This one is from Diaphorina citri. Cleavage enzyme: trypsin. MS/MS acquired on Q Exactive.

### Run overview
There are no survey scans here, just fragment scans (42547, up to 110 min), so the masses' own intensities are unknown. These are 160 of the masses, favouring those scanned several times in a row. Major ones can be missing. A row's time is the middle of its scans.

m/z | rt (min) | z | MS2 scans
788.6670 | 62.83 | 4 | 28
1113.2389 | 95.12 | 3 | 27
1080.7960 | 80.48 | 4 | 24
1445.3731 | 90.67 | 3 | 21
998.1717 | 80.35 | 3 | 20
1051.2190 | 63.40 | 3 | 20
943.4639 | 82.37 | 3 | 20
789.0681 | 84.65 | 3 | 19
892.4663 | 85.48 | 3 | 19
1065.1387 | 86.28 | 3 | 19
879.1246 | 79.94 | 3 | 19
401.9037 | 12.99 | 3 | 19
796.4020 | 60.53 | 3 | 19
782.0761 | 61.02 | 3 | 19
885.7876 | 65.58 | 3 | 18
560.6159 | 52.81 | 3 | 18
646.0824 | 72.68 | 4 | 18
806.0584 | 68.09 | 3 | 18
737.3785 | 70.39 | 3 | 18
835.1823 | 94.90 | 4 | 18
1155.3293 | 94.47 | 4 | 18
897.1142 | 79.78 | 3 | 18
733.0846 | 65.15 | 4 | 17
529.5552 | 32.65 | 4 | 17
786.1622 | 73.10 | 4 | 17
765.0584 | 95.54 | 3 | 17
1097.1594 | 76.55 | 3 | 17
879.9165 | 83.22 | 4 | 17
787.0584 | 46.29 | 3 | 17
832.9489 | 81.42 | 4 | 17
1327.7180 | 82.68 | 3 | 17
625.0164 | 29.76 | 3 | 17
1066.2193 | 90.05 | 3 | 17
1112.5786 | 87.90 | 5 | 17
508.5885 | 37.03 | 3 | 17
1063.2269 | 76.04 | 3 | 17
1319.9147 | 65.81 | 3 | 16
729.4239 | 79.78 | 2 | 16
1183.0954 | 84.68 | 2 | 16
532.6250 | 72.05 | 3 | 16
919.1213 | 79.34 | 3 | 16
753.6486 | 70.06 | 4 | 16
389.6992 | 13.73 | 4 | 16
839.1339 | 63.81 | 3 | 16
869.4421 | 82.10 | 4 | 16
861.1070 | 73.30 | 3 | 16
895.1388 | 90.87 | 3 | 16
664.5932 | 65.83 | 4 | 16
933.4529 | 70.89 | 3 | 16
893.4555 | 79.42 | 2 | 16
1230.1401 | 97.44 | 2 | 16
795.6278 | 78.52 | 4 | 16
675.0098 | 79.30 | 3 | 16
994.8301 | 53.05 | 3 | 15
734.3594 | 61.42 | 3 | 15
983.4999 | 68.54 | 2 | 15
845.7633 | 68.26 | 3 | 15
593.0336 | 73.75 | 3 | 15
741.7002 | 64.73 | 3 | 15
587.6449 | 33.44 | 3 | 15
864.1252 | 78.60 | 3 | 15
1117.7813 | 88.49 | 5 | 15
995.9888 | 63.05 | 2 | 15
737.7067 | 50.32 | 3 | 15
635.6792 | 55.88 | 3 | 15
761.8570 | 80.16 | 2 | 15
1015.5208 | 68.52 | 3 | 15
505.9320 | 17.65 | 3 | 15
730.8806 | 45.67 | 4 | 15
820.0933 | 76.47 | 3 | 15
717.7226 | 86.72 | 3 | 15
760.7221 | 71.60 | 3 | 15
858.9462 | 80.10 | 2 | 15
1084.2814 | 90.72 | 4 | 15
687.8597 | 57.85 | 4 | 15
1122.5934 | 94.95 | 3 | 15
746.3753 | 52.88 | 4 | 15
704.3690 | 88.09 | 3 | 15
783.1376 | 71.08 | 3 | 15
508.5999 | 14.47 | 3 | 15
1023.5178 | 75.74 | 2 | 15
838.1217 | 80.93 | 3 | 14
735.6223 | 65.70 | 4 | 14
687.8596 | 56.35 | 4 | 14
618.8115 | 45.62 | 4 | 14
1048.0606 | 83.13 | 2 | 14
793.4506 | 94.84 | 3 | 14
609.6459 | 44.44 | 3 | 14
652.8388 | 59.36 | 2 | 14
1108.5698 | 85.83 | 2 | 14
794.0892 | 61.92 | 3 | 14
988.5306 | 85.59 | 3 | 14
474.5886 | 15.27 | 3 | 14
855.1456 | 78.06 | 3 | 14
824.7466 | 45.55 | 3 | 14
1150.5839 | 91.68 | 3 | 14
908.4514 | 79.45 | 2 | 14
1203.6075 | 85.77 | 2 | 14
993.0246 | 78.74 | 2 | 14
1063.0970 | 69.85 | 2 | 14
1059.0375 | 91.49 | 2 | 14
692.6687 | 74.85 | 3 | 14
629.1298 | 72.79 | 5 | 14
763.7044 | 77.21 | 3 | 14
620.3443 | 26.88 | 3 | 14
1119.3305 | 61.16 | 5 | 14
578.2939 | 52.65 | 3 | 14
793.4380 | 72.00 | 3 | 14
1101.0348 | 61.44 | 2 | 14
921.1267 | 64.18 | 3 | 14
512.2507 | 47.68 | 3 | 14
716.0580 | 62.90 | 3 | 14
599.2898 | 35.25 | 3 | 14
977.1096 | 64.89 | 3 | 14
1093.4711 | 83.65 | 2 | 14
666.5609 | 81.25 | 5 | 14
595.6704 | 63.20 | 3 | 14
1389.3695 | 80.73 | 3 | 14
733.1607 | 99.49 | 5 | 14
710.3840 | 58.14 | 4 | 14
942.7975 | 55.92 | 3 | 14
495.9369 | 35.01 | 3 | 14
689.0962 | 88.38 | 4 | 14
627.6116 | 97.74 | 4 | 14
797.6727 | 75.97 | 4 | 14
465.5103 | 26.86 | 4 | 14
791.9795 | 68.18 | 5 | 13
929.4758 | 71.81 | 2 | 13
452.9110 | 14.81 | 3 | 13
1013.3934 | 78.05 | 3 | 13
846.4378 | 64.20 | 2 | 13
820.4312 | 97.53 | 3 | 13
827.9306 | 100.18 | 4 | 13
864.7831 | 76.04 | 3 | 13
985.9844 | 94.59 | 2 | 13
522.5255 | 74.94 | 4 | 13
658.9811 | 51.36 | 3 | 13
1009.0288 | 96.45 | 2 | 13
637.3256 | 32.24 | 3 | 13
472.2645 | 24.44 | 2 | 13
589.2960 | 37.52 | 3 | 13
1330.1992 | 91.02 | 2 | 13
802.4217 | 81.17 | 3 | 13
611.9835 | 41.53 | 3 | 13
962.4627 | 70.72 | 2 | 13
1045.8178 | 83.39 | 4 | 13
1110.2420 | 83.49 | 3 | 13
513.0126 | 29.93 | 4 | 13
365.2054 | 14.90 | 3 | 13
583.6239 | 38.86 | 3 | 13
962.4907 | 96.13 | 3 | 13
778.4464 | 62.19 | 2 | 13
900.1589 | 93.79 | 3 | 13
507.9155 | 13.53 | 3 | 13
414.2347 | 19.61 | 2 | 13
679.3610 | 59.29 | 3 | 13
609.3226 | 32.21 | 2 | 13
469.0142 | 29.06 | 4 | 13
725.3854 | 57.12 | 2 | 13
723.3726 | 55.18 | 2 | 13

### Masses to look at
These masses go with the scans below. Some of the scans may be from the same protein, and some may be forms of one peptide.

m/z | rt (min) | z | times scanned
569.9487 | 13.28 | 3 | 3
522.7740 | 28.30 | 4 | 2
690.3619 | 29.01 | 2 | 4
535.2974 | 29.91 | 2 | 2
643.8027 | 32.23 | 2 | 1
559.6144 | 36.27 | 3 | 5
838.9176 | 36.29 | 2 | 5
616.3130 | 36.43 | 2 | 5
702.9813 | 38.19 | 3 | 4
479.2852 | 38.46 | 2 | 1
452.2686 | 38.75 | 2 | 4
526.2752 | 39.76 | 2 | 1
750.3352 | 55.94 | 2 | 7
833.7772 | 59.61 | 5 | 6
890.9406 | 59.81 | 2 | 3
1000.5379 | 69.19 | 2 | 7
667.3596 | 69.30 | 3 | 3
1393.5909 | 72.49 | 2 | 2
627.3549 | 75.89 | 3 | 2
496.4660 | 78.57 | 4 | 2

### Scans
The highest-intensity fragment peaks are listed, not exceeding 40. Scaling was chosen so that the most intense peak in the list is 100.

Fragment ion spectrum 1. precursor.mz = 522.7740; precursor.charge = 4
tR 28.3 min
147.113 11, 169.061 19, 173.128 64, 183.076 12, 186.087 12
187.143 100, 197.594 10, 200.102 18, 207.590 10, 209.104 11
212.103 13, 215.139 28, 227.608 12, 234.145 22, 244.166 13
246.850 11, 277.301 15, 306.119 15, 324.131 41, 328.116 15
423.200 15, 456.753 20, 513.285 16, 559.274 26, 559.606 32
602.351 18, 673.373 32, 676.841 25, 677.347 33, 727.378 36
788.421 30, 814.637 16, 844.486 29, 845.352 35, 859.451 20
Rank 1: TLVVHADPDDLGKGGHELSK, 90%
Fragment matches: 147.113 [y1+]; 187.143 [a2+]; 215.139 [b2+]; 234.145 [y2+]; 324.131 [HAD internal]; 328.116 [DPD internal]; 423.200 [VHAD internal]; 456.753 [y9++]; 513.285 [y10++]; 559.274 [y16+++]; 559.606 [y16+++ isotope]; 676.841 [y13++]; 677.347 [y13++ isotope]; 727.378 [y7+]

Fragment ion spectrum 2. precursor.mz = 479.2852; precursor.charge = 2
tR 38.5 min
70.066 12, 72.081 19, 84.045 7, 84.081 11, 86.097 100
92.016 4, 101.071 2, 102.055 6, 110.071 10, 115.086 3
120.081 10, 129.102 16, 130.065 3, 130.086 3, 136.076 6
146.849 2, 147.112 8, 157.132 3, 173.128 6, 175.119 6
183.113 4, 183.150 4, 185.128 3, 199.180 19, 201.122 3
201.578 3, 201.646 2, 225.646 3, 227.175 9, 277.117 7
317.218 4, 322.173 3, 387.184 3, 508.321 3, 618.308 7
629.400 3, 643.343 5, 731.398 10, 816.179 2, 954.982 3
Rank 1: LLIGEDGLK, 65%; else something unlisted, 35%
Fragment matches: 84.045 [immonium E-H2O]; 84.081 [immonium K-NH3]; 86.097 [immonium L/I]; 102.055 [immonium E]; 129.102 [y1-H2O+]; 130.086 [y1-NH3+]; 147.112 [y1+]; 199.180 [a2+]; 227.175 [b2+]; 317.218 [y3+]; 618.308 [y6+]; 731.398 [y7+]

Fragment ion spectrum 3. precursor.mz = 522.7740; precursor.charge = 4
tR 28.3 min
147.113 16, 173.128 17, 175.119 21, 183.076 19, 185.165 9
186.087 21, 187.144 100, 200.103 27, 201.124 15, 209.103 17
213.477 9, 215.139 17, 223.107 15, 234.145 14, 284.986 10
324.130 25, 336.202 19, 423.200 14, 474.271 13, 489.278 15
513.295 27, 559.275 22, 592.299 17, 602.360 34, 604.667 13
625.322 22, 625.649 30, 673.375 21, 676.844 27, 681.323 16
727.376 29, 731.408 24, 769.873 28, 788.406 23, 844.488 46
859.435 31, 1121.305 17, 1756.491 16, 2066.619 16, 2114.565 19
Same precursor as scan 1 and at about the same time. Shared peaks include that scan's b2+, y1+, y2+, y7+, y10++, y13++ and y16+++.
Rank 1: TLVVHADPDDLGKGGHELSK, 90%
Fragment matches: 147.113 [y1+]; 187.144 [a2+]; 215.139 [b2+]; 234.145 [y2+]; 324.130 [HAD internal]; 336.202 [VVH internal]; 423.200 [VHAD internal]; 513.295 [y10++]; 559.275 [y16+++]; 592.299 [y17+++]; 625.322 [y18+++]; 676.844 [y13++]; 727.376 [y7+]; 769.873 [y15++]

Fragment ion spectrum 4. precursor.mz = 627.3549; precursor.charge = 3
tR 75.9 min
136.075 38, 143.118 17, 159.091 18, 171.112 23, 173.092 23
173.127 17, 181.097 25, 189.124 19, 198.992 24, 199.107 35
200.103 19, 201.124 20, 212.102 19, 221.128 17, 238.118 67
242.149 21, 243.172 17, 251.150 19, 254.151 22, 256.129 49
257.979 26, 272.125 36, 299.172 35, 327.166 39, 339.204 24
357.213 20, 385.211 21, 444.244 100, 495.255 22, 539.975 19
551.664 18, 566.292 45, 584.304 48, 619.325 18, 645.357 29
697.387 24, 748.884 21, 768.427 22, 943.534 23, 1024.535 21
Rank 1: EAALQALAAQGITVVPTGAV, 90%
Fragment matches: 171.112 [y2-H2O+]; 173.092 [a2+]; 189.124 [y2+]; 238.118 [PTG-H2O internal]; 256.129 [PTG internal]; 272.125 [b3+]; 299.172 [QGI internal]; 327.166 [PTGA internal]; 357.213 [a4+]; 385.211 [b4+]; 444.244 [y5+]; 495.255 [b5-H2O+]; 566.292 [b6-H2O+]; 584.304 [b6+]; 697.387 [b7+]; 768.427 [b8+]; 1024.535 [b11+]

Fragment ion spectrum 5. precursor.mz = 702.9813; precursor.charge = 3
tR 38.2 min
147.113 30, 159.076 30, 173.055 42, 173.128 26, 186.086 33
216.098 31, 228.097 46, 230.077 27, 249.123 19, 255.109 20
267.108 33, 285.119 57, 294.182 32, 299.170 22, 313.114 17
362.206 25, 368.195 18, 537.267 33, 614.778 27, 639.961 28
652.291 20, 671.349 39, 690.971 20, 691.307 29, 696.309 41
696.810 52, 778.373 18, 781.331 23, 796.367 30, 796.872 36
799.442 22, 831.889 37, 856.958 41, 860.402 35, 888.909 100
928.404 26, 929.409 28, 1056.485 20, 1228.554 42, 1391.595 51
Rank 1: GDGTGGASIYGDKFEDENFK, 99%
Fragment matches: 147.113 [y1+]; 159.076 [GT internal]; 173.055 [b2+]; 186.086 [GGA internal]; 216.098 [GTG internal]; 230.077 [b3+]; 294.182 [y2+]; 313.114 [b4-H2O+]; 537.267 [y4+]; 614.778 [y10++]; 652.291 [y5+]; 696.309 [y11++]; 696.810 [y11++ isotope]; 781.331 [y6+]; 796.367 [y13++]; 796.872 [y13++ isotope]; 831.889 [y14++]; 860.402 [y15++]; 888.909 [y16++]; 928.404 [y7+]; 929.409 [y7+ isotope]; 1228.554 [y10+]

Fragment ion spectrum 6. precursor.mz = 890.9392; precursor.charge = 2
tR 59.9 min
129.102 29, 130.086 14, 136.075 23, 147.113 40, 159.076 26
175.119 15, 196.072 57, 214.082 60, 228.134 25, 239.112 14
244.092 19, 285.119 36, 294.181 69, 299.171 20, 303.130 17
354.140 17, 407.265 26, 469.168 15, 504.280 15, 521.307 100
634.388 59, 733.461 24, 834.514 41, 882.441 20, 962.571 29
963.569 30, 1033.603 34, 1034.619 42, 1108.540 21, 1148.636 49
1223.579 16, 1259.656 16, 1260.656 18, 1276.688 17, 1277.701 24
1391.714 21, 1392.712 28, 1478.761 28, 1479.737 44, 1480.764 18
Rank 1: GSSASDQDAQTVINLFK, 99%
Fragment matches: 129.102 [y1-H2O+]; 130.086 [y1-NH3+]; 147.113 [y1+]; 159.076 [SA internal]; 214.082 [b3-H2O+]; 228.134 [IN internal]; 244.092 [DQ internal]; 285.119 [b4-H2O+]; 294.181 [y2+]; 303.130 [b4+]; 407.265 [y3+]; 504.280 [y4-NH3+]; 521.307 [y4+]; 634.388 [y5+]; 733.461 [y6+]; 834.514 [y7+]; 962.571 [y8+]; 963.569 [y8+ isotope]; 1033.603 [y9+]; 1148.636 [y10+]; 1259.656 [y11-NH3+]; 1260.656 [y11-NH3+ isotope]; 1276.688 [y11+]; 1277.701 [y11+ isotope]; 1391.714 [y12+]; 1392.712 [y12+ isotope]

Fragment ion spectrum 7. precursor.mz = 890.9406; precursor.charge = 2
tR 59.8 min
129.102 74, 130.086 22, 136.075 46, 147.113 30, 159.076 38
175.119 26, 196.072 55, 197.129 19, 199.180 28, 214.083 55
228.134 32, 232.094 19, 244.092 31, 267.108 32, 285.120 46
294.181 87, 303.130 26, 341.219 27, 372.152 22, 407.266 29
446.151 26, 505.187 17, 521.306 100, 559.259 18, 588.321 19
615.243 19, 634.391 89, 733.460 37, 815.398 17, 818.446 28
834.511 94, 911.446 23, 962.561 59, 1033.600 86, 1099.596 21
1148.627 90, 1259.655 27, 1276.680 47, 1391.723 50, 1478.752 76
Same precursor as scan 6 and at about the same time. Recurring here: scan 6's y5+, y6+, y7+, y8+, y9+, y10+, y11+ and y12+.
Rank 1: GSSASDQDAQTVINLFK, 99%
Fragment matches: 129.102 [y1-H2O+]; 130.086 [y1-NH3+]; 147.113 [y1+]; 159.076 [SA internal]; 214.083 [b3-H2O+]; 228.134 [IN internal]; 232.094 [b3+]; 244.092 [DQ internal]; 285.120 [b4-H2O+]; 294.181 [y2+]; 303.130 [b4+]; 341.219 [INL internal]; 372.152 [b5-H2O+]; 407.266 [y3+]; 446.151 [SDQD internal]; 505.187 [b6+]; 521.306 [y4+]; 615.243 [b7-H2O+]; 634.391 [y5+]; 733.460 [y6+]; 834.511 [y7+]; 962.561 [y8+]; 1033.600 [y9+]; 1148.627 [y10+]; 1259.655 [y11-NH3+]; 1276.680 [y11+]; 1391.723 [y12+]; 1478.752 [y13+]

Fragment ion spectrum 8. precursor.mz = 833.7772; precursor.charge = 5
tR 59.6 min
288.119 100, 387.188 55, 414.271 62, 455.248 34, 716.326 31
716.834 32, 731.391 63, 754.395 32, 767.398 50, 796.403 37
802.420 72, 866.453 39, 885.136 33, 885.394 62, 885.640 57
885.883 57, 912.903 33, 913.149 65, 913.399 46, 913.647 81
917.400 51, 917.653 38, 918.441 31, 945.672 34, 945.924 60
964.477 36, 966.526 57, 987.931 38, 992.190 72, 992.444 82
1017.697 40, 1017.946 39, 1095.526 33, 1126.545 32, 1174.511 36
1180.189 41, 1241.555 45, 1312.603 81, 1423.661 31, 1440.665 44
Rank 1: VTGEIQGLEEGNHGFHIHEFGDNTN[Deamidated]GC[Methylthio]TSAGPHFNPLGK, 35%; else VTGEIQGLEEGNHGFHIHEFGDN[Deamidated]TNGC[Methylthio]TSAGPHFNPLGK, 5%; else VTGEIQGLEEGN[Deamidated]HGFHIHEFGDNTNGC[Methylthio]TSAGPHFNPLGK, 5%; else something unlisted, 55%
These differ only in where the modification sits.
Fragment matches, assuming the first: 387.188 [b4+]; 414.271 [y4+]; 455.248 [y8++]; 716.326 [y14++]; 716.834 [y14++ isotope]; 966.526 [y9+]; 1095.526 [b11-H2O+]

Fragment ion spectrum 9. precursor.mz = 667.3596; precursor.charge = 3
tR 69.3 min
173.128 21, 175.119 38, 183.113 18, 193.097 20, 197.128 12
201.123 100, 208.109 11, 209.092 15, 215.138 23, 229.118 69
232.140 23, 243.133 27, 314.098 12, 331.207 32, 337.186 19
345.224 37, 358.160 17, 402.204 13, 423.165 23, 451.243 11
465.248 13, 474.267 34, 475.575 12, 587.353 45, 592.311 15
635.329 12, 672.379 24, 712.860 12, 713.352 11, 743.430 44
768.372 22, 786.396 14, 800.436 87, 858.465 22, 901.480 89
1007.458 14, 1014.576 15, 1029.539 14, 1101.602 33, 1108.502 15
Rank 1: VEIEDSIISLTGANNIVGR, 99%
Fragment matches: 175.119 [y1+]; 197.128 [LT-H2O internal]; 201.123 [a2+]; 215.138 [LT internal]; 229.118 [b2+]; 232.140 [y2+]; 243.133 [EI internal]; 331.207 [y3+]; 358.160 [IED internal]; 451.243 [y9++]; 672.379 [y6+]; 743.430 [y7+]; 768.372 [b7-H2O+]; 786.396 [b7+]; 800.436 [y8+]; 901.480 [y9+]; 1014.576 [y10+]; 1101.602 [y11+]

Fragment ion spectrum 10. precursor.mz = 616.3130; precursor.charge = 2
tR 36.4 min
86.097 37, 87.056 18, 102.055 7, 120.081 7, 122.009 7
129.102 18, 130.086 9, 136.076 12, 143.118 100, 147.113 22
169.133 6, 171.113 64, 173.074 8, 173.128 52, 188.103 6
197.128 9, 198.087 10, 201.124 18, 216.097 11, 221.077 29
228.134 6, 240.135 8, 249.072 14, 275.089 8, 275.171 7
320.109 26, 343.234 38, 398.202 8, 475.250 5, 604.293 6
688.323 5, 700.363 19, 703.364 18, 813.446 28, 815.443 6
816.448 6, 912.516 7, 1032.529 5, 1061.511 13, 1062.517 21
Rank 1: AVC[Methylthio]VLNNEPVK, 99%
Fragment matches: 86.097 [immonium L/I]; 87.056 [immonium N]; 102.055 [immonium E]; 129.102 [y1-H2O+]; 130.086 [y1-NH3+]; 143.118 [a2+]; 147.113 [y1+]; 169.133 [PV-CO internal]; 171.113 [b2+]; 197.128 [PV internal]; 221.077 [VC[Methylthio]-CO internal]; 228.134 [LN internal]; 249.072 [VC[Methylthio] internal]; 320.109 [b3+]; 343.234 [y3+]; 700.363 [y6+]; 813.446 [y7+]; 912.516 [y8+]; 1061.511 [y9+]

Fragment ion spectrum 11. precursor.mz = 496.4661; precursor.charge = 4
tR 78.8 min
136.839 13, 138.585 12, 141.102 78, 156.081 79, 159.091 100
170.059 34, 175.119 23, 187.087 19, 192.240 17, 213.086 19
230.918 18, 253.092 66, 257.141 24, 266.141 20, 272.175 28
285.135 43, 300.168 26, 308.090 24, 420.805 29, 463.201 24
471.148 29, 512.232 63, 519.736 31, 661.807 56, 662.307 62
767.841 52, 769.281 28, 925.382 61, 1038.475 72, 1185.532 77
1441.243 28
Rank 1: IWC[Methylthio]PDHFLC[Methylthio]VRPQC[Methylthio]K, 90%
Fragment matches: 159.091 [immonium W]; 213.086 [PD internal]; 253.092 [DH internal]; 257.141 [HF-CO internal]; 272.175 [a2+]; 285.135 [HF internal]; 300.168 [b2+]; 463.201 [y7++]; 512.232 [y12+++]; 519.736 [y8++]; 661.807 [y10++]; 662.307 [y10++ isotope]; 767.841 [y12++]; 925.382 [y7+]; 1038.475 [y8+]; 1185.532 [y9+]

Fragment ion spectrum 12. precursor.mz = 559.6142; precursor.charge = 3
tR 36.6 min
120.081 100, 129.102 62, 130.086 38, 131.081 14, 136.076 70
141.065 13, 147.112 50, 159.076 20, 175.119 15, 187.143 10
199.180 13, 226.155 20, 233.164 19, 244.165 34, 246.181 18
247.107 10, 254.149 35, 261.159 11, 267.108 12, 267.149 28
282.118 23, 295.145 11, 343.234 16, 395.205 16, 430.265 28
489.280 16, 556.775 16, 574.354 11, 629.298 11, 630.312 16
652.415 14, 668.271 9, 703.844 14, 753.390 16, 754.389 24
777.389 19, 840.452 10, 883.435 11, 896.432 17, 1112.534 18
Rank 1: GTIFFTQEHADSPVK, 90%
Fragment matches: 120.081 [immonium F]; 129.102 [y1-H2O+]; 130.086 [y1-NH3+]; 131.081 [a2+]; 141.065 [b2-H2O+]; 147.112 [y1+]; 159.076 [b2+]; 233.164 [IF-CO internal]; 244.165 [a3+]; 246.181 [y2+]; 254.149 [b3-H2O+]; 261.159 [IF internal]; 267.108 [EH internal]; 267.149 [FF-CO internal]; 295.145 [FF internal]; 343.234 [y3+]; 430.265 [y4+]; 753.390 [y7+]; 777.389 [b7-H2O+]

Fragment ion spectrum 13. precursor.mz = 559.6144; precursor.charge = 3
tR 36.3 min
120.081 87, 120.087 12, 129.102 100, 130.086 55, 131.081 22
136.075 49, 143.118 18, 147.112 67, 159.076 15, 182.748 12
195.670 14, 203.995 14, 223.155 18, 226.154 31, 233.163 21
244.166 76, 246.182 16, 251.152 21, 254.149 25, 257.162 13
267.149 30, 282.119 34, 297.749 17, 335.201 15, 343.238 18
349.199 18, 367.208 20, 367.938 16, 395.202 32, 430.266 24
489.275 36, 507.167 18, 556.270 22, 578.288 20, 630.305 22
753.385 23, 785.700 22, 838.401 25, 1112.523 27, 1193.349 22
Same precursor as scan 12 and at about the same time. The peaks in common include that scan's b2+, y1+, y2+, y3+, y4+ and y7+.
Rank 1: GTIFFTQEHADSPVK, 99%
Fragment matches: 120.081 [immonium F]; 129.102 [y1-H2O+]; 130.086 [y1-NH3+]; 131.081 [a2+]; 147.112 [y1+]; 159.076 [b2+]; 244.166 [a3+]; 246.182 [y2+]; 254.149 [b3-H2O+]; 343.238 [y3+]; 430.266 [y4+]; 556.270 [y10++]; 753.385 [y7+]

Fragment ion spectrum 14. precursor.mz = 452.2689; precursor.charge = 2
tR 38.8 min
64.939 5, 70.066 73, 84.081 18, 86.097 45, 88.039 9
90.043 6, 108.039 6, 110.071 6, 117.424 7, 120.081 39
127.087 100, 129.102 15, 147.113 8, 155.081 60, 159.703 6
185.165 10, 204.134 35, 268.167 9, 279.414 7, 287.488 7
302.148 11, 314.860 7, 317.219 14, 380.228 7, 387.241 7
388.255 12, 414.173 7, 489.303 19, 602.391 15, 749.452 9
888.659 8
Rank 1: GPFITALGK, 99%
Fragment matches: 70.066 [immonium P]; 84.081 [immonium K-NH3]; 86.097 [immonium L/I]; 120.081 [immonium F]; 127.087 [a2+]; 129.102 [y1-H2O+]; 147.113 [y1+]; 155.081 [b2+]; 204.134 [y2+]; 302.148 [b3+]; 317.219 [y3+]; 388.255 [y4+]; 489.303 [y5+]; 602.391 [y6+]; 749.452 [y7+]

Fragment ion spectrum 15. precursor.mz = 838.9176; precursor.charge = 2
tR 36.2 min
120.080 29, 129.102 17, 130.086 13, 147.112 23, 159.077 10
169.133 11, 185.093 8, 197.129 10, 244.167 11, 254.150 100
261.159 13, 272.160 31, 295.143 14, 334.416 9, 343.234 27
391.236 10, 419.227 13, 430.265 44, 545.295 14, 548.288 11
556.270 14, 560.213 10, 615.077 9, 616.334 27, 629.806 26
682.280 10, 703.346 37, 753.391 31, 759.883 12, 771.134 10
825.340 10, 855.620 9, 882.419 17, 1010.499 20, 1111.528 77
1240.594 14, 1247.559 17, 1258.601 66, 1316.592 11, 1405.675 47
The same neutral mass as scan 12, at another charge and at about the same time. The peaks in common include that scan's b2+, y1+, y3+, y4+ and y7+.
Rank 1: GTIFFTQEHADSPVK, 99%
Fragment matches: 120.080 [immonium F]; 129.102 [y1-H2O+]; 130.086 [y1-NH3+]; 147.112 [y1+]; 159.077 [b2+]; 169.133 [PV-CO internal]; 185.093 [SP internal]; 197.129 [PV internal]; 244.167 [a3+]; 254.150 [b3-H2O+]; 261.159 [IF internal]; 272.160 [b3+]; 295.143 [FF internal]; 343.234 [y3+]; 391.236 [a4+]; 419.227 [b4+]; 430.265 [y4+]; 545.295 [y5+]; 548.288 [b5-H2O+]; 556.270 [y10++]; 616.334 [y6+]; 629.806 [y11++]; 703.346 [y12++]; 753.391 [y7+]; 759.883 [y13++]; 882.419 [y8+]; 1010.499 [y9+]; 1111.528 [y10+]; 1240.594 [y11-H2O+]; 1247.559 [b11+]; 1258.601 [y11+]; 1316.592 [b12-H2O+]; 1405.675 [y12+]

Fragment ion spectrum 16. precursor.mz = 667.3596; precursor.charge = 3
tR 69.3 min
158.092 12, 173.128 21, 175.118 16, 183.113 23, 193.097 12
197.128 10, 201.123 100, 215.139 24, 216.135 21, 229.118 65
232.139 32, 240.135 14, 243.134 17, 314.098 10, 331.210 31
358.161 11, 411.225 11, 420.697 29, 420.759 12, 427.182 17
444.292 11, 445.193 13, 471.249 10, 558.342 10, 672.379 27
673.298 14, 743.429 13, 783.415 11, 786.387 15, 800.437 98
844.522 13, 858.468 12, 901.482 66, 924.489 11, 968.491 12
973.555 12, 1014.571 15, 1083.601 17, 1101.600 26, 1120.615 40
The same precursor as scan 9 and at about the same time. The peaks in common include scan 9's y1+, y2+, y3+, y6+, y8+, y9+, y10+ and y11+.
Rank 1: VEIEDSIISLTGANNIVGR, 99%
Fragment matches: 158.092 [y1-NH3+]; 175.118 [y1+]; 197.128 [LT-H2O internal]; 201.123 [a2+]; 215.139 [LT internal]; 229.118 [b2+]; 232.139 [y2+]; 243.134 [EI internal]; 331.210 [y3+]; 358.161 [IED internal]; 444.292 [y4+]; 445.193 [IEDS internal]; 471.249 [b4+]; 558.342 [y5+]; 672.379 [y6+]; 673.298 [b6+]; 783.415 [y8-NH3+]; 786.387 [b7+]; 800.437 [y8+]; 901.482 [y9+]; 968.491 [b9-H2O+]; 1014.571 [y10+]; 1083.601 [y11-H2O+]; 1101.600 [y11+]

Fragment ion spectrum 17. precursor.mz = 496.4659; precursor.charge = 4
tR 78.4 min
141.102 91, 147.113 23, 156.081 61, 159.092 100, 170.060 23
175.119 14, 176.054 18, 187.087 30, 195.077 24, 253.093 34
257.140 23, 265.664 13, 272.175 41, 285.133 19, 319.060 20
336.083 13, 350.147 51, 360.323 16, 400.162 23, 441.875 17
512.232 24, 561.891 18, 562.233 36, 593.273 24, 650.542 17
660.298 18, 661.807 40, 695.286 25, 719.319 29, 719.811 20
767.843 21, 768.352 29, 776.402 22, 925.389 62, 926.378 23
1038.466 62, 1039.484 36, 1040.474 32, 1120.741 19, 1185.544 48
Same precursor as scan 11 and at about the same time. Shared peaks include that scan's y7+, y8+, y9+, y10++, y12++ and y12+++.
Rank 1: IWC[Methylthio]PDHFLC[Methylthio]VRPQC[Methylthio]K, 99%
Fragment matches: 147.113 [y1+]; 159.092 [immonium W]; 253.093 [DH internal]; 257.140 [HF-CO internal]; 272.175 [a2+]; 285.133 [HF internal]; 336.083 [WC[Methylthio] internal]; 350.147 [PDH internal]; 400.162 [DHF internal]; 512.232 [y12+++]; 561.891 [y13+++]; 593.273 [y9++]; 660.298 [y5-NH3+]; 661.807 [y10++]; 719.319 [y11++]; 767.843 [y12++]; 776.402 [y6+]; 925.389 [y7+]; 926.378 [y14-H2O++]; 1038.466 [y8+]; 1185.544 [y9+]

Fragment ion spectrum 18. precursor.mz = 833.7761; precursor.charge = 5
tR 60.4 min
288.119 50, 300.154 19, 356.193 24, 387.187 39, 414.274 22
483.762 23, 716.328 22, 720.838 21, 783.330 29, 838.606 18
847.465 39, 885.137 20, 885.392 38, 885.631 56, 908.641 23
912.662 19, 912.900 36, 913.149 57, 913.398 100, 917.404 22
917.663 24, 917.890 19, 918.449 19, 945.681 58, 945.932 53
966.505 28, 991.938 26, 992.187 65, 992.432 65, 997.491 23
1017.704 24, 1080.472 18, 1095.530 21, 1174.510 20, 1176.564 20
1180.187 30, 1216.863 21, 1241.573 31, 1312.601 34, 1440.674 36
Rank 1: VTGEIQGLEEGNHGFHIHEFGDNTN[Deamidated]GC[Methylthio]TSAGPHFNPLGK, 45%; else VTGEIQGLEEGN[Deamidated]HGFHIHEFGDNTNGC[Methylthio]TSAGPHFNPLGK, 5%; else VTGEIQGLEEGNHGFHIHEFGDN[Deamidated]TNGC[Methylthio]TSAGPHFNPLGK, 5%; else something unlisted, 45%
Fragment matches, assuming the first: 387.187 [b4+]; 414.274 [y4+]; 483.762 [y9++]; 716.328 [y14++]; 966.505 [y9+]; 1095.530 [b11-H2O+]

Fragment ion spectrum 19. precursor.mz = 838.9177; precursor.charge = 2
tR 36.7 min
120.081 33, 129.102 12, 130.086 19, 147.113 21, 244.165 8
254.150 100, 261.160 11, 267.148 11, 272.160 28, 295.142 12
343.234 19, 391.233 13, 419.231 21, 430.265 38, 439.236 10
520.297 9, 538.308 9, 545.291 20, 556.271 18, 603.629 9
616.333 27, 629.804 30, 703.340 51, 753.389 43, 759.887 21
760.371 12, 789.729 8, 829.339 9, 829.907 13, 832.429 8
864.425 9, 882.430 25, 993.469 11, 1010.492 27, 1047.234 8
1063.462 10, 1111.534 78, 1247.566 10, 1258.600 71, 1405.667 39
The same neutral mass as scan 12, at another charge and at about the same time. The peaks in common include scan 12's y1+, y3+, y4+ and y7+.
Rank 1: GTIFFTQEHADSPVK, 99%
Fragment matches: 120.081 [immonium F]; 129.102 [y1-H2O+]; 130.086 [y1-NH3+]; 147.113 [y1+]; 244.165 [a3+]; 254.150 [b3-H2O+]; 261.160 [IF internal]; 267.148 [FF-CO internal]; 272.160 [b3+]; 295.142 [FF internal]; 343.234 [y3+]; 391.233 [a4+]; 419.231 [b4+]; 430.265 [y4+]; 545.291 [y5+]; 556.271 [y10++]; 616.333 [y6+]; 629.804 [y11++]; 703.340 [y12++]; 753.389 [y7+]; 759.887 [y13++]; 829.907 [prec-H2O++]; 864.425 [y8-H2O+]; 882.430 [y8+]; 993.469 [y9-NH3+]; 1010.492 [y9+]; 1111.534 [y10+]; 1247.566 [b11+]; 1258.600 [y11+]; 1405.667 [y12+]

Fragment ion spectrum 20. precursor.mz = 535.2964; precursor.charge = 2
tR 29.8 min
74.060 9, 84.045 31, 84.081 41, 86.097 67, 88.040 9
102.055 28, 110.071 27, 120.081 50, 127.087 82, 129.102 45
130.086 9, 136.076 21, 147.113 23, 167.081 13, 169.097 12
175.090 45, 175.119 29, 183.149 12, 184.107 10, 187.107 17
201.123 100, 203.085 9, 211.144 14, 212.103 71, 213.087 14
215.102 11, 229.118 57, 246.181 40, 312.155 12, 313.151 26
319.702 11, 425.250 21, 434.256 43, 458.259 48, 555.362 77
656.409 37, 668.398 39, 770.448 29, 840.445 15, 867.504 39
Rank 1: AMPNTPALVR, 99%
Fragment matches: 74.060 [immonium T]; 86.097 [immonium L/I]; 175.090 [a2+]; 175.119 [y1+]; 203.085 [b2+]; 313.151 [PNT internal]; 319.702 [y6-H2O++]; 425.250 [y8-H2O++]; 434.256 [y8++]; 555.362 [y5+]; 656.409 [y6+]; 770.448 [y7+]; 867.504 [y8+]

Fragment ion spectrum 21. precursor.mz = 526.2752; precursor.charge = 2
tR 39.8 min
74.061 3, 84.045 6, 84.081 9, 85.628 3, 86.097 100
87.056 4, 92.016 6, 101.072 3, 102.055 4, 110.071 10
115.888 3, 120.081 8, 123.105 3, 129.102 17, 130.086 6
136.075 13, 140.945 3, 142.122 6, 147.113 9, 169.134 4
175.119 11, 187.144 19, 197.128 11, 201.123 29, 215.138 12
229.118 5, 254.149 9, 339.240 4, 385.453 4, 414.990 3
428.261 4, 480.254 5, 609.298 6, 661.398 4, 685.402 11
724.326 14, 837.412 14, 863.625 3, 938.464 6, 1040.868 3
Rank 1: ITLDESAFR, 99%
Fragment matches: 74.061 [immonium T]; 84.045 [immonium E-H2O]; 86.097 [immonium L/I]; 102.055 [immonium E]; 120.081 [immonium F]; 175.119 [y1+]; 187.144 [a2+]; 197.128 [b2-H2O+]; 201.123 [LD-CO internal]; 215.138 [b2+]; 229.118 [LD internal]; 480.254 [y4+]; 609.298 [y5+]; 724.326 [y6+]; 837.412 [y7+]; 938.464 [y8+]

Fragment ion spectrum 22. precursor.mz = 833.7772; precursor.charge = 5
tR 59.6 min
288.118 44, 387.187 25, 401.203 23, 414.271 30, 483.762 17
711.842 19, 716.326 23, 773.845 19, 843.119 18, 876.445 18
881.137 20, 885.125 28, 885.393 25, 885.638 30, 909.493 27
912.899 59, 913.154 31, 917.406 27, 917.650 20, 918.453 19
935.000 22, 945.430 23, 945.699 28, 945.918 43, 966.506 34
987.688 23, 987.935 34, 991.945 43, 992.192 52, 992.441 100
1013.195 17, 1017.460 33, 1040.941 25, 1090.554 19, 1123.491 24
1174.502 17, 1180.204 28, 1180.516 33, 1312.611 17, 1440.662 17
Rank 1: VTGEIQGLEEGNHGFHIHEFGDNTN[Deamidated]GC[Methylthio]TSAGPHFNPLGK, 55%; else something unlisted, 45%
Fragment matches: 387.187 [b4+]; 414.271 [y4+]; 483.762 [y9++]; 716.326 [y14++]; 773.845 [y15++]; 909.493 [y8+]; 966.506 [y9+]; 1040.941 [y20++]

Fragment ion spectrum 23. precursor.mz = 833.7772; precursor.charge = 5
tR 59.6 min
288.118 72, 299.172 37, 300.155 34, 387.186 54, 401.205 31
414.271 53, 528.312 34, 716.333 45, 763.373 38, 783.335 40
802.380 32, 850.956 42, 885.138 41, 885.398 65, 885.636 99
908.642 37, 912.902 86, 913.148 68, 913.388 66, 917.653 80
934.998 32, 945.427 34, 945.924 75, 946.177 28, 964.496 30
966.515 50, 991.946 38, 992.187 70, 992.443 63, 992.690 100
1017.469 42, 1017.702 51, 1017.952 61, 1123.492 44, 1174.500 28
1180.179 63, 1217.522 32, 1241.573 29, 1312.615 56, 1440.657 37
Rank 1: VTGEIQGLEEGNHGFHIHEFGDNTN[Deamidated]GC[Methylthio]TSAGPHFNPLGK, 45%; else VTGEIQGLEEGN[Deamidated]HGFHIHEFGDNTNGC[Methylthio]TSAGPHFNPLGK, 5%; else VTGEIQGLEEGNHGFHIHEFGDN[Deamidated]TNGC[Methylthio]TSAGPHFNPLGK, 5%; else something unlisted, 45%
Fragment matches, assuming the first: 387.186 [b4+]; 414.271 [y4+]; 528.312 [y5+]; 716.333 [y14++]; 966.515 [y9+]

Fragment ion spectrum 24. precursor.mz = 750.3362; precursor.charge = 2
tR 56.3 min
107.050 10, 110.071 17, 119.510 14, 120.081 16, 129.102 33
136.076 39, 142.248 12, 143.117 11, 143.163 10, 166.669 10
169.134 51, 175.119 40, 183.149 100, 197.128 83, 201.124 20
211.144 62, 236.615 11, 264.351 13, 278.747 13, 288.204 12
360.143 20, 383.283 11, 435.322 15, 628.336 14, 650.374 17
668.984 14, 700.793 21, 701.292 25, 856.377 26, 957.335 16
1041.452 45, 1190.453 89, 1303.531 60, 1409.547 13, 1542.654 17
Rank 1: VPLC[Methylthio]GQC[Methylthio]YQQIR, 99%
Fragment matches: 136.076 [immonium Y]; 169.134 [a2+]; 175.119 [y1+]; 183.149 [PL-CO internal]; 197.128 [b2+]; 211.144 [PL internal]; 288.204 [y2+]; 700.793 [y11++]; 701.292 [y11++ isotope]; 856.377 [y6+]; 1041.452 [y8+]; 1190.453 [y9+]; 1303.531 [y10+]

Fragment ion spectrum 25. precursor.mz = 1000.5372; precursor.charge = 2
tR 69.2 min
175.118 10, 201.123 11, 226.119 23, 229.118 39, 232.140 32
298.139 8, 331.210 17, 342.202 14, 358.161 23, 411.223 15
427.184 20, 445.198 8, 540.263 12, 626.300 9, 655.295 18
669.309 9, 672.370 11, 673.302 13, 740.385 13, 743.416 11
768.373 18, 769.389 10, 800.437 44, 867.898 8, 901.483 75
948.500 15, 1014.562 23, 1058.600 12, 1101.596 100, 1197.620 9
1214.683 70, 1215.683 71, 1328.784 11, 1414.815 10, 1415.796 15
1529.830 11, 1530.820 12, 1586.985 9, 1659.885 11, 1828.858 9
Same neutral mass as scan 9, in a different charge state and at about the same time. Shared peaks include that scan's y2+, y3+, y6+, y7+, y8+, y9+, y10+ and y11+.
Rank 1: VEIEDSIISLTGANNIVGR, 99%
Fragment matches: 175.118 [y1+]; 201.123 [a2+]; 229.118 [b2+]; 232.140 [y2+]; 331.210 [y3+]; 342.202 [b3+]; 358.161 [IED internal]; 655.295 [b6-H2O+]; 672.370 [y6+]; 673.302 [b6+]; 743.416 [y7+]; 768.373 [b7-H2O+]; 800.437 [y8+]; 901.483 [y9+]; 1014.562 [y10+]; 1101.596 [y11+]; 1214.683 [y12+]; 1215.683 [y12+ isotope]; 1414.815 [y14+]; 1529.830 [y15+]

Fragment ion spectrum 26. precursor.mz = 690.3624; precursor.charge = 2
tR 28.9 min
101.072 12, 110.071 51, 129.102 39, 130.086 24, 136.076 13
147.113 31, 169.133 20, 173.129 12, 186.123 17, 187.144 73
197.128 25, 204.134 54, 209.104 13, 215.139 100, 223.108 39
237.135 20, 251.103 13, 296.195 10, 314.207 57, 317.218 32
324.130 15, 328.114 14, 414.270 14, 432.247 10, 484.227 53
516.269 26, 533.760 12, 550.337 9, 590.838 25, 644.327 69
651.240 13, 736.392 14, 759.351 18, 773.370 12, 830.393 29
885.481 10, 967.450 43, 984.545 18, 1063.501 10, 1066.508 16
Rank 1: TLVVHADPDDLGK, 99%
Fragment matches: 110.071 [immonium H]; 129.102 [y1-H2O+]; 130.086 [y1-NH3+]; 147.113 [y1+]; 186.123 [y2-H2O+]; 187.144 [a2+]; 197.128 [b2-H2O+]; 204.134 [y2+]; 209.104 [HA internal]; 215.139 [b2+]; 237.135 [VH internal]; 296.195 [b3-H2O+]; 314.207 [b3+]; 317.218 [y3+]; 324.130 [HAD internal]; 328.114 [DPD internal]; 432.247 [y4+]; 484.227 [y9++]; 533.760 [y10++]; 550.337 [b5+]; 644.327 [y6+]; 736.392 [b7+]; 759.351 [y7+]; 830.393 [y8+]; 967.450 [y9+]; 1063.501 [b10+]; 1066.508 [y10+]

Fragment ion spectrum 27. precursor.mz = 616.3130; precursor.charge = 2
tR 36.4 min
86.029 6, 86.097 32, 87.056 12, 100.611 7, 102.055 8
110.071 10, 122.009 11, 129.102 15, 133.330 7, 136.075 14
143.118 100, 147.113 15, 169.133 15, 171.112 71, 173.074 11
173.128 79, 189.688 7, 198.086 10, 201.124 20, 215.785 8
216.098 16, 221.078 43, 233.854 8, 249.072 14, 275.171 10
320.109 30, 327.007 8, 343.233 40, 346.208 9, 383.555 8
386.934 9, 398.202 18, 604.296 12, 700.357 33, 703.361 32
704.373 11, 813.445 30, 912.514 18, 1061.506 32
Same precursor as scan 10 and at about the same time. Recurring here: that scan's b2+, b3+, y1+, y3+, y6+, y7+, y8+ and y9+.
Rank 1: AVC[Methylthio]VLNNEPVK, 99%
Fragment matches: 86.097 [immonium L/I]; 87.056 [immonium N]; 102.055 [immonium E]; 129.102 [y1-H2O+]; 143.118 [a2+]; 147.113 [y1+]; 171.112 [b2+]; 221.078 [VC[Methylthio]-CO internal]; 249.072 [VC[Methylthio] internal]; 320.109 [b3+]; 343.233 [y3+]; 700.357 [y6+]; 813.445 [y7+]; 912.514 [y8+]; 1061.506 [y9+]

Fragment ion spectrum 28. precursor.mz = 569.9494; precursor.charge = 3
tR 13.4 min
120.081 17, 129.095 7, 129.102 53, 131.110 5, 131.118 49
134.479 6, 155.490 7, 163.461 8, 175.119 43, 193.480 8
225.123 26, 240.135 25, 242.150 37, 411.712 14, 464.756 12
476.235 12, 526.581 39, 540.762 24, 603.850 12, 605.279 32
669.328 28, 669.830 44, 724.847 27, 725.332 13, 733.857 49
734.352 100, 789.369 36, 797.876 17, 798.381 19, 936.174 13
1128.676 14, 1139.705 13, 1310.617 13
Rank 1: no confident match

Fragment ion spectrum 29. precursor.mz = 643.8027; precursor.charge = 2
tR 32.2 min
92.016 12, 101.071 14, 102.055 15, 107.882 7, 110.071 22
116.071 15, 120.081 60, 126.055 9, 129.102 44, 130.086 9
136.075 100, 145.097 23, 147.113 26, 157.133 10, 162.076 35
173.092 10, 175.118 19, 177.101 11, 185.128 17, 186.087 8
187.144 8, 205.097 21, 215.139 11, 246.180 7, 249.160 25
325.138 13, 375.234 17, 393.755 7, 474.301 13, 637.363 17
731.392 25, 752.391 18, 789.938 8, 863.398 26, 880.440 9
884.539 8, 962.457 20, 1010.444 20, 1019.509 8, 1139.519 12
Rank 1: FGSDQDYVTVR, 99%
Fragment matches: 101.071 [immonium Q]; 120.081 [immonium F]; 136.075 [immonium Y]; 175.118 [y1+]; 177.101 [a2+]; 205.097 [b2+]; 375.234 [y3+]; 474.301 [y4+]; 637.363 [y5+]; 752.391 [y6+]; 880.440 [y7+]; 1139.519 [y10+]

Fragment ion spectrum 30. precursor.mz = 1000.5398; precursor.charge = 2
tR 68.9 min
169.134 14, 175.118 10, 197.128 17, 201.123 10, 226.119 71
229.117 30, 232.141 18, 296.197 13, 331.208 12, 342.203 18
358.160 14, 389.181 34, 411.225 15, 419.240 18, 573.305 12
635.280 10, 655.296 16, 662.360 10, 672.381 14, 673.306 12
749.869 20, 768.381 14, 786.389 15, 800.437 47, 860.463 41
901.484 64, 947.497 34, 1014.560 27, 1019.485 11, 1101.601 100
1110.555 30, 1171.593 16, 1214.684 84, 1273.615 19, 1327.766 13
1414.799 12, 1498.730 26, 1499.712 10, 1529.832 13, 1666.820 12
Same precursor as scan 25 and at about the same time. The peaks in common include scan 25's y6+, y8+, y9+, y10+, y11+, y12+, y14+ and y15+.
Rank 1: VEIEDSIISLTGANNIVGR, 99%
Fragment matches: 175.118 [y1+]; 201.123 [a2+]; 229.117 [b2+]; 232.141 [y2+]; 331.208 [y3+]; 342.203 [b3+]; 358.160 [IED internal]; 655.296 [b6-H2O+]; 672.381 [y6+]; 673.306 [b6+]; 768.381 [b7-H2O+]; 786.389 [b7+]; 800.437 [y8+]; 901.484 [y9+]; 1014.560 [y10+]; 1101.601 [y11+]; 1214.684 [y12+]; 1327.766 [y13+]; 1414.799 [y14+]; 1529.832 [y15+]

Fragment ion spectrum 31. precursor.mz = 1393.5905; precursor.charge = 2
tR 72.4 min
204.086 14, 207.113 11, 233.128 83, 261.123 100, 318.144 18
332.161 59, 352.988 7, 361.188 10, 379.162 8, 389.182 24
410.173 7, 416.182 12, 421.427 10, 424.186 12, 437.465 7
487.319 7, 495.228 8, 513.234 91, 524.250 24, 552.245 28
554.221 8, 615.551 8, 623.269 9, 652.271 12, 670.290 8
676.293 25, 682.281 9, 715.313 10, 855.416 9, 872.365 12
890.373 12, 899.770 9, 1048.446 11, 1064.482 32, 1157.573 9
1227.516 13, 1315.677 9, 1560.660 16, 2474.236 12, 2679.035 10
Rank 1: SAYGYGAYSGAYGYGAYPYGAYPYAY, 90%
Fragment matches: 318.144 [PYG internal]; 332.161 [AYP internal]; 379.162 [b4+]; 389.182 [GAYP internal]; 416.182 [y3+]; 424.186 [YPY internal]; 495.228 [y4-H2O+]; 513.234 [y4+]; 552.245 [PYGAY internal]; 652.271 [b7-H2O+]; 670.290 [b7+]; 676.293 [y5+]; 1048.446 [b11+]; 1064.482 [y9+]; 1227.516 [y10+]

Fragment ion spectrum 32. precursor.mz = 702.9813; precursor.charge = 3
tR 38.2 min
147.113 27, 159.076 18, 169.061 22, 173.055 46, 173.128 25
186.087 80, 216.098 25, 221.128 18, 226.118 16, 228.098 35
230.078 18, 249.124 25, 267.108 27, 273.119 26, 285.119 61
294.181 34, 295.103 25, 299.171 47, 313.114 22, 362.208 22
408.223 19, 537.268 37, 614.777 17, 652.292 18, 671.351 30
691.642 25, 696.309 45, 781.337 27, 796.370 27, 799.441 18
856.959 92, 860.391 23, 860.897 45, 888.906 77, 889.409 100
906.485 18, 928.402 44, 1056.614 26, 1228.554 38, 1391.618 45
Same precursor as scan 5 and at about the same time. Shared peaks include scan 5's y6+, y7+, y10+, y10++, y11++, y13++, y15++ and y16++.
Rank 1: GDGTGGASIYGDKFEDENFK, 99%
Fragment matches: 147.113 [y1+]; 159.076 [GT internal]; 173.055 [b2+]; 186.087 [GGA internal]; 216.098 [GTG internal]; 230.078 [b3+]; 273.119 [GTGG internal]; 294.181 [y2+]; 313.114 [b4-H2O+]; 408.223 [y3+]; 537.268 [y4+]; 614.777 [y10++]; 652.292 [y5+]; 696.309 [y11++]; 781.337 [y6+]; 796.370 [y13++]; 860.391 [y15++]; 860.897 [y15++ isotope]; 888.906 [y16++]; 889.409 [y16++ isotope]; 928.402 [y7+]; 1228.554 [y10+]; 1391.618 [y11+]

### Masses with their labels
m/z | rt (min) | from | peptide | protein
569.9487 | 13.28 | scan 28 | not assigned | -
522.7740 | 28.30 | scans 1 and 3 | TLVVHADPDDLGKGGHELSK | CuZN SOD
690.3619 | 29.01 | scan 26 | TLVVHADPDDLGK | CuZN SOD
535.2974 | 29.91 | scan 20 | AMPNTPALVR | Pyrroline-5-carboxylate reductase 1, mitochondrial-like isoform X1 (A0A3Q0JHX8)
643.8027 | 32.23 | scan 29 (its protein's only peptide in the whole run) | FGSDQDYVTVR | Uncharacterized protein LOC103507566 (A0A3Q0IPN2) (rests on one peptide)
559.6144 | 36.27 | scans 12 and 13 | GTIFFTQEHADSPVK | CuZN SOD
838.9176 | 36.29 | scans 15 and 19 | GTIFFTQEHADSPVK | CuZN SOD
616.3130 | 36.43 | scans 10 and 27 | AVC[Methylthio]VLNNEPVK | CuZN SOD
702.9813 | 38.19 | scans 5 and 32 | GDGTGGASIYGDKFEDENFK | Peptidyl-prolyl cis-trans isomerase (A0A1S4EQS1)
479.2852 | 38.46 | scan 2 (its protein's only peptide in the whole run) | LLIGEDGLK (uncertain) | Methionine aminopeptidase 2 (A0A3Q0IY27), if the peptide is right (rests on one peptide)
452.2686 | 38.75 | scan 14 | GPFITALGK | PDZ and LIM domain protein Zasp-like (A0A3Q0J5H7)
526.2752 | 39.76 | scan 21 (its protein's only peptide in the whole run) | ITLDESAFR | Transaldolase (A0A3Q0IVU8) (rests on one peptide)
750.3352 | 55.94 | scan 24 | VPLC[Methylthio]GQC[Methylthio]YQQIR | PDZ and LIM domain protein Zasp-like (A0A3Q0J5H7)
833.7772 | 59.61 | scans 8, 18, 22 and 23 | VTGEIQGLEEGNHGFHIHEFGDNTN[Deamidated]GC[Methylthio]TSAGPHFNPLGK (uncertain) | CuZN SOD, if the peptide is right
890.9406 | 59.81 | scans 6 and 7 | GSSASDQDAQTVINLFK | Pyrroline-5-carboxylate reductase 1, mitochondrial-like isoform X1 (A0A3Q0JHX8)
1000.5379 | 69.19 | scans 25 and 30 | VEIEDSIISLTGANNIVGR | CuZN SOD
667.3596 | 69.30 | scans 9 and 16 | VEIEDSIISLTGANNIVGR | CuZN SOD
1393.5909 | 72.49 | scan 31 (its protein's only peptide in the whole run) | SAYGYGAYSGAYGYGAYPYGAYPYAY | Cuticle protein 12.5-like (A0A1S3DEJ5) (rests on one peptide)
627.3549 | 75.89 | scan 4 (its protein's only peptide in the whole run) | EAALQALAAQGITVVPTGAV | 40S ribosomal protein S19-like (A0A3Q0JME5) (rests on one peptide)
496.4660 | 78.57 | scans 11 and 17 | IWC[Methylthio]PDHFLC[Methylthio]VRPQC[Methylthio]K | PDZ and LIM domain protein Zasp-like (A0A3Q0J5H7)

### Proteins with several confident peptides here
- Scans 1, 3, 9, 10, 12, 13, 15, 16, 19, 25, 26, 27 and 30: 5 peptides of superoxide dismutase (CuZN SOD, C5NS97). These scans cover residues 19-44 and 111-149 of its 167 residues. Scans 8, 18, 22 and 23 may belong here too.
- Scans 6, 7 and 20: 2 peptides of Pyrroline-5-carboxylate reductase 1, mitochondrial-like isoform X1 (LOC103519402, A0A3Q0JHX8). These scans cover residues 117-126 and 135-151 of its 269 residues.
- Scans 11, 14, 17 and 24: 3 peptides of PDZ and LIM domain protein Zasp-like (LOC103515161, A0A3Q0J5H7). These scans cover residues 874-909 of its 1052 residues.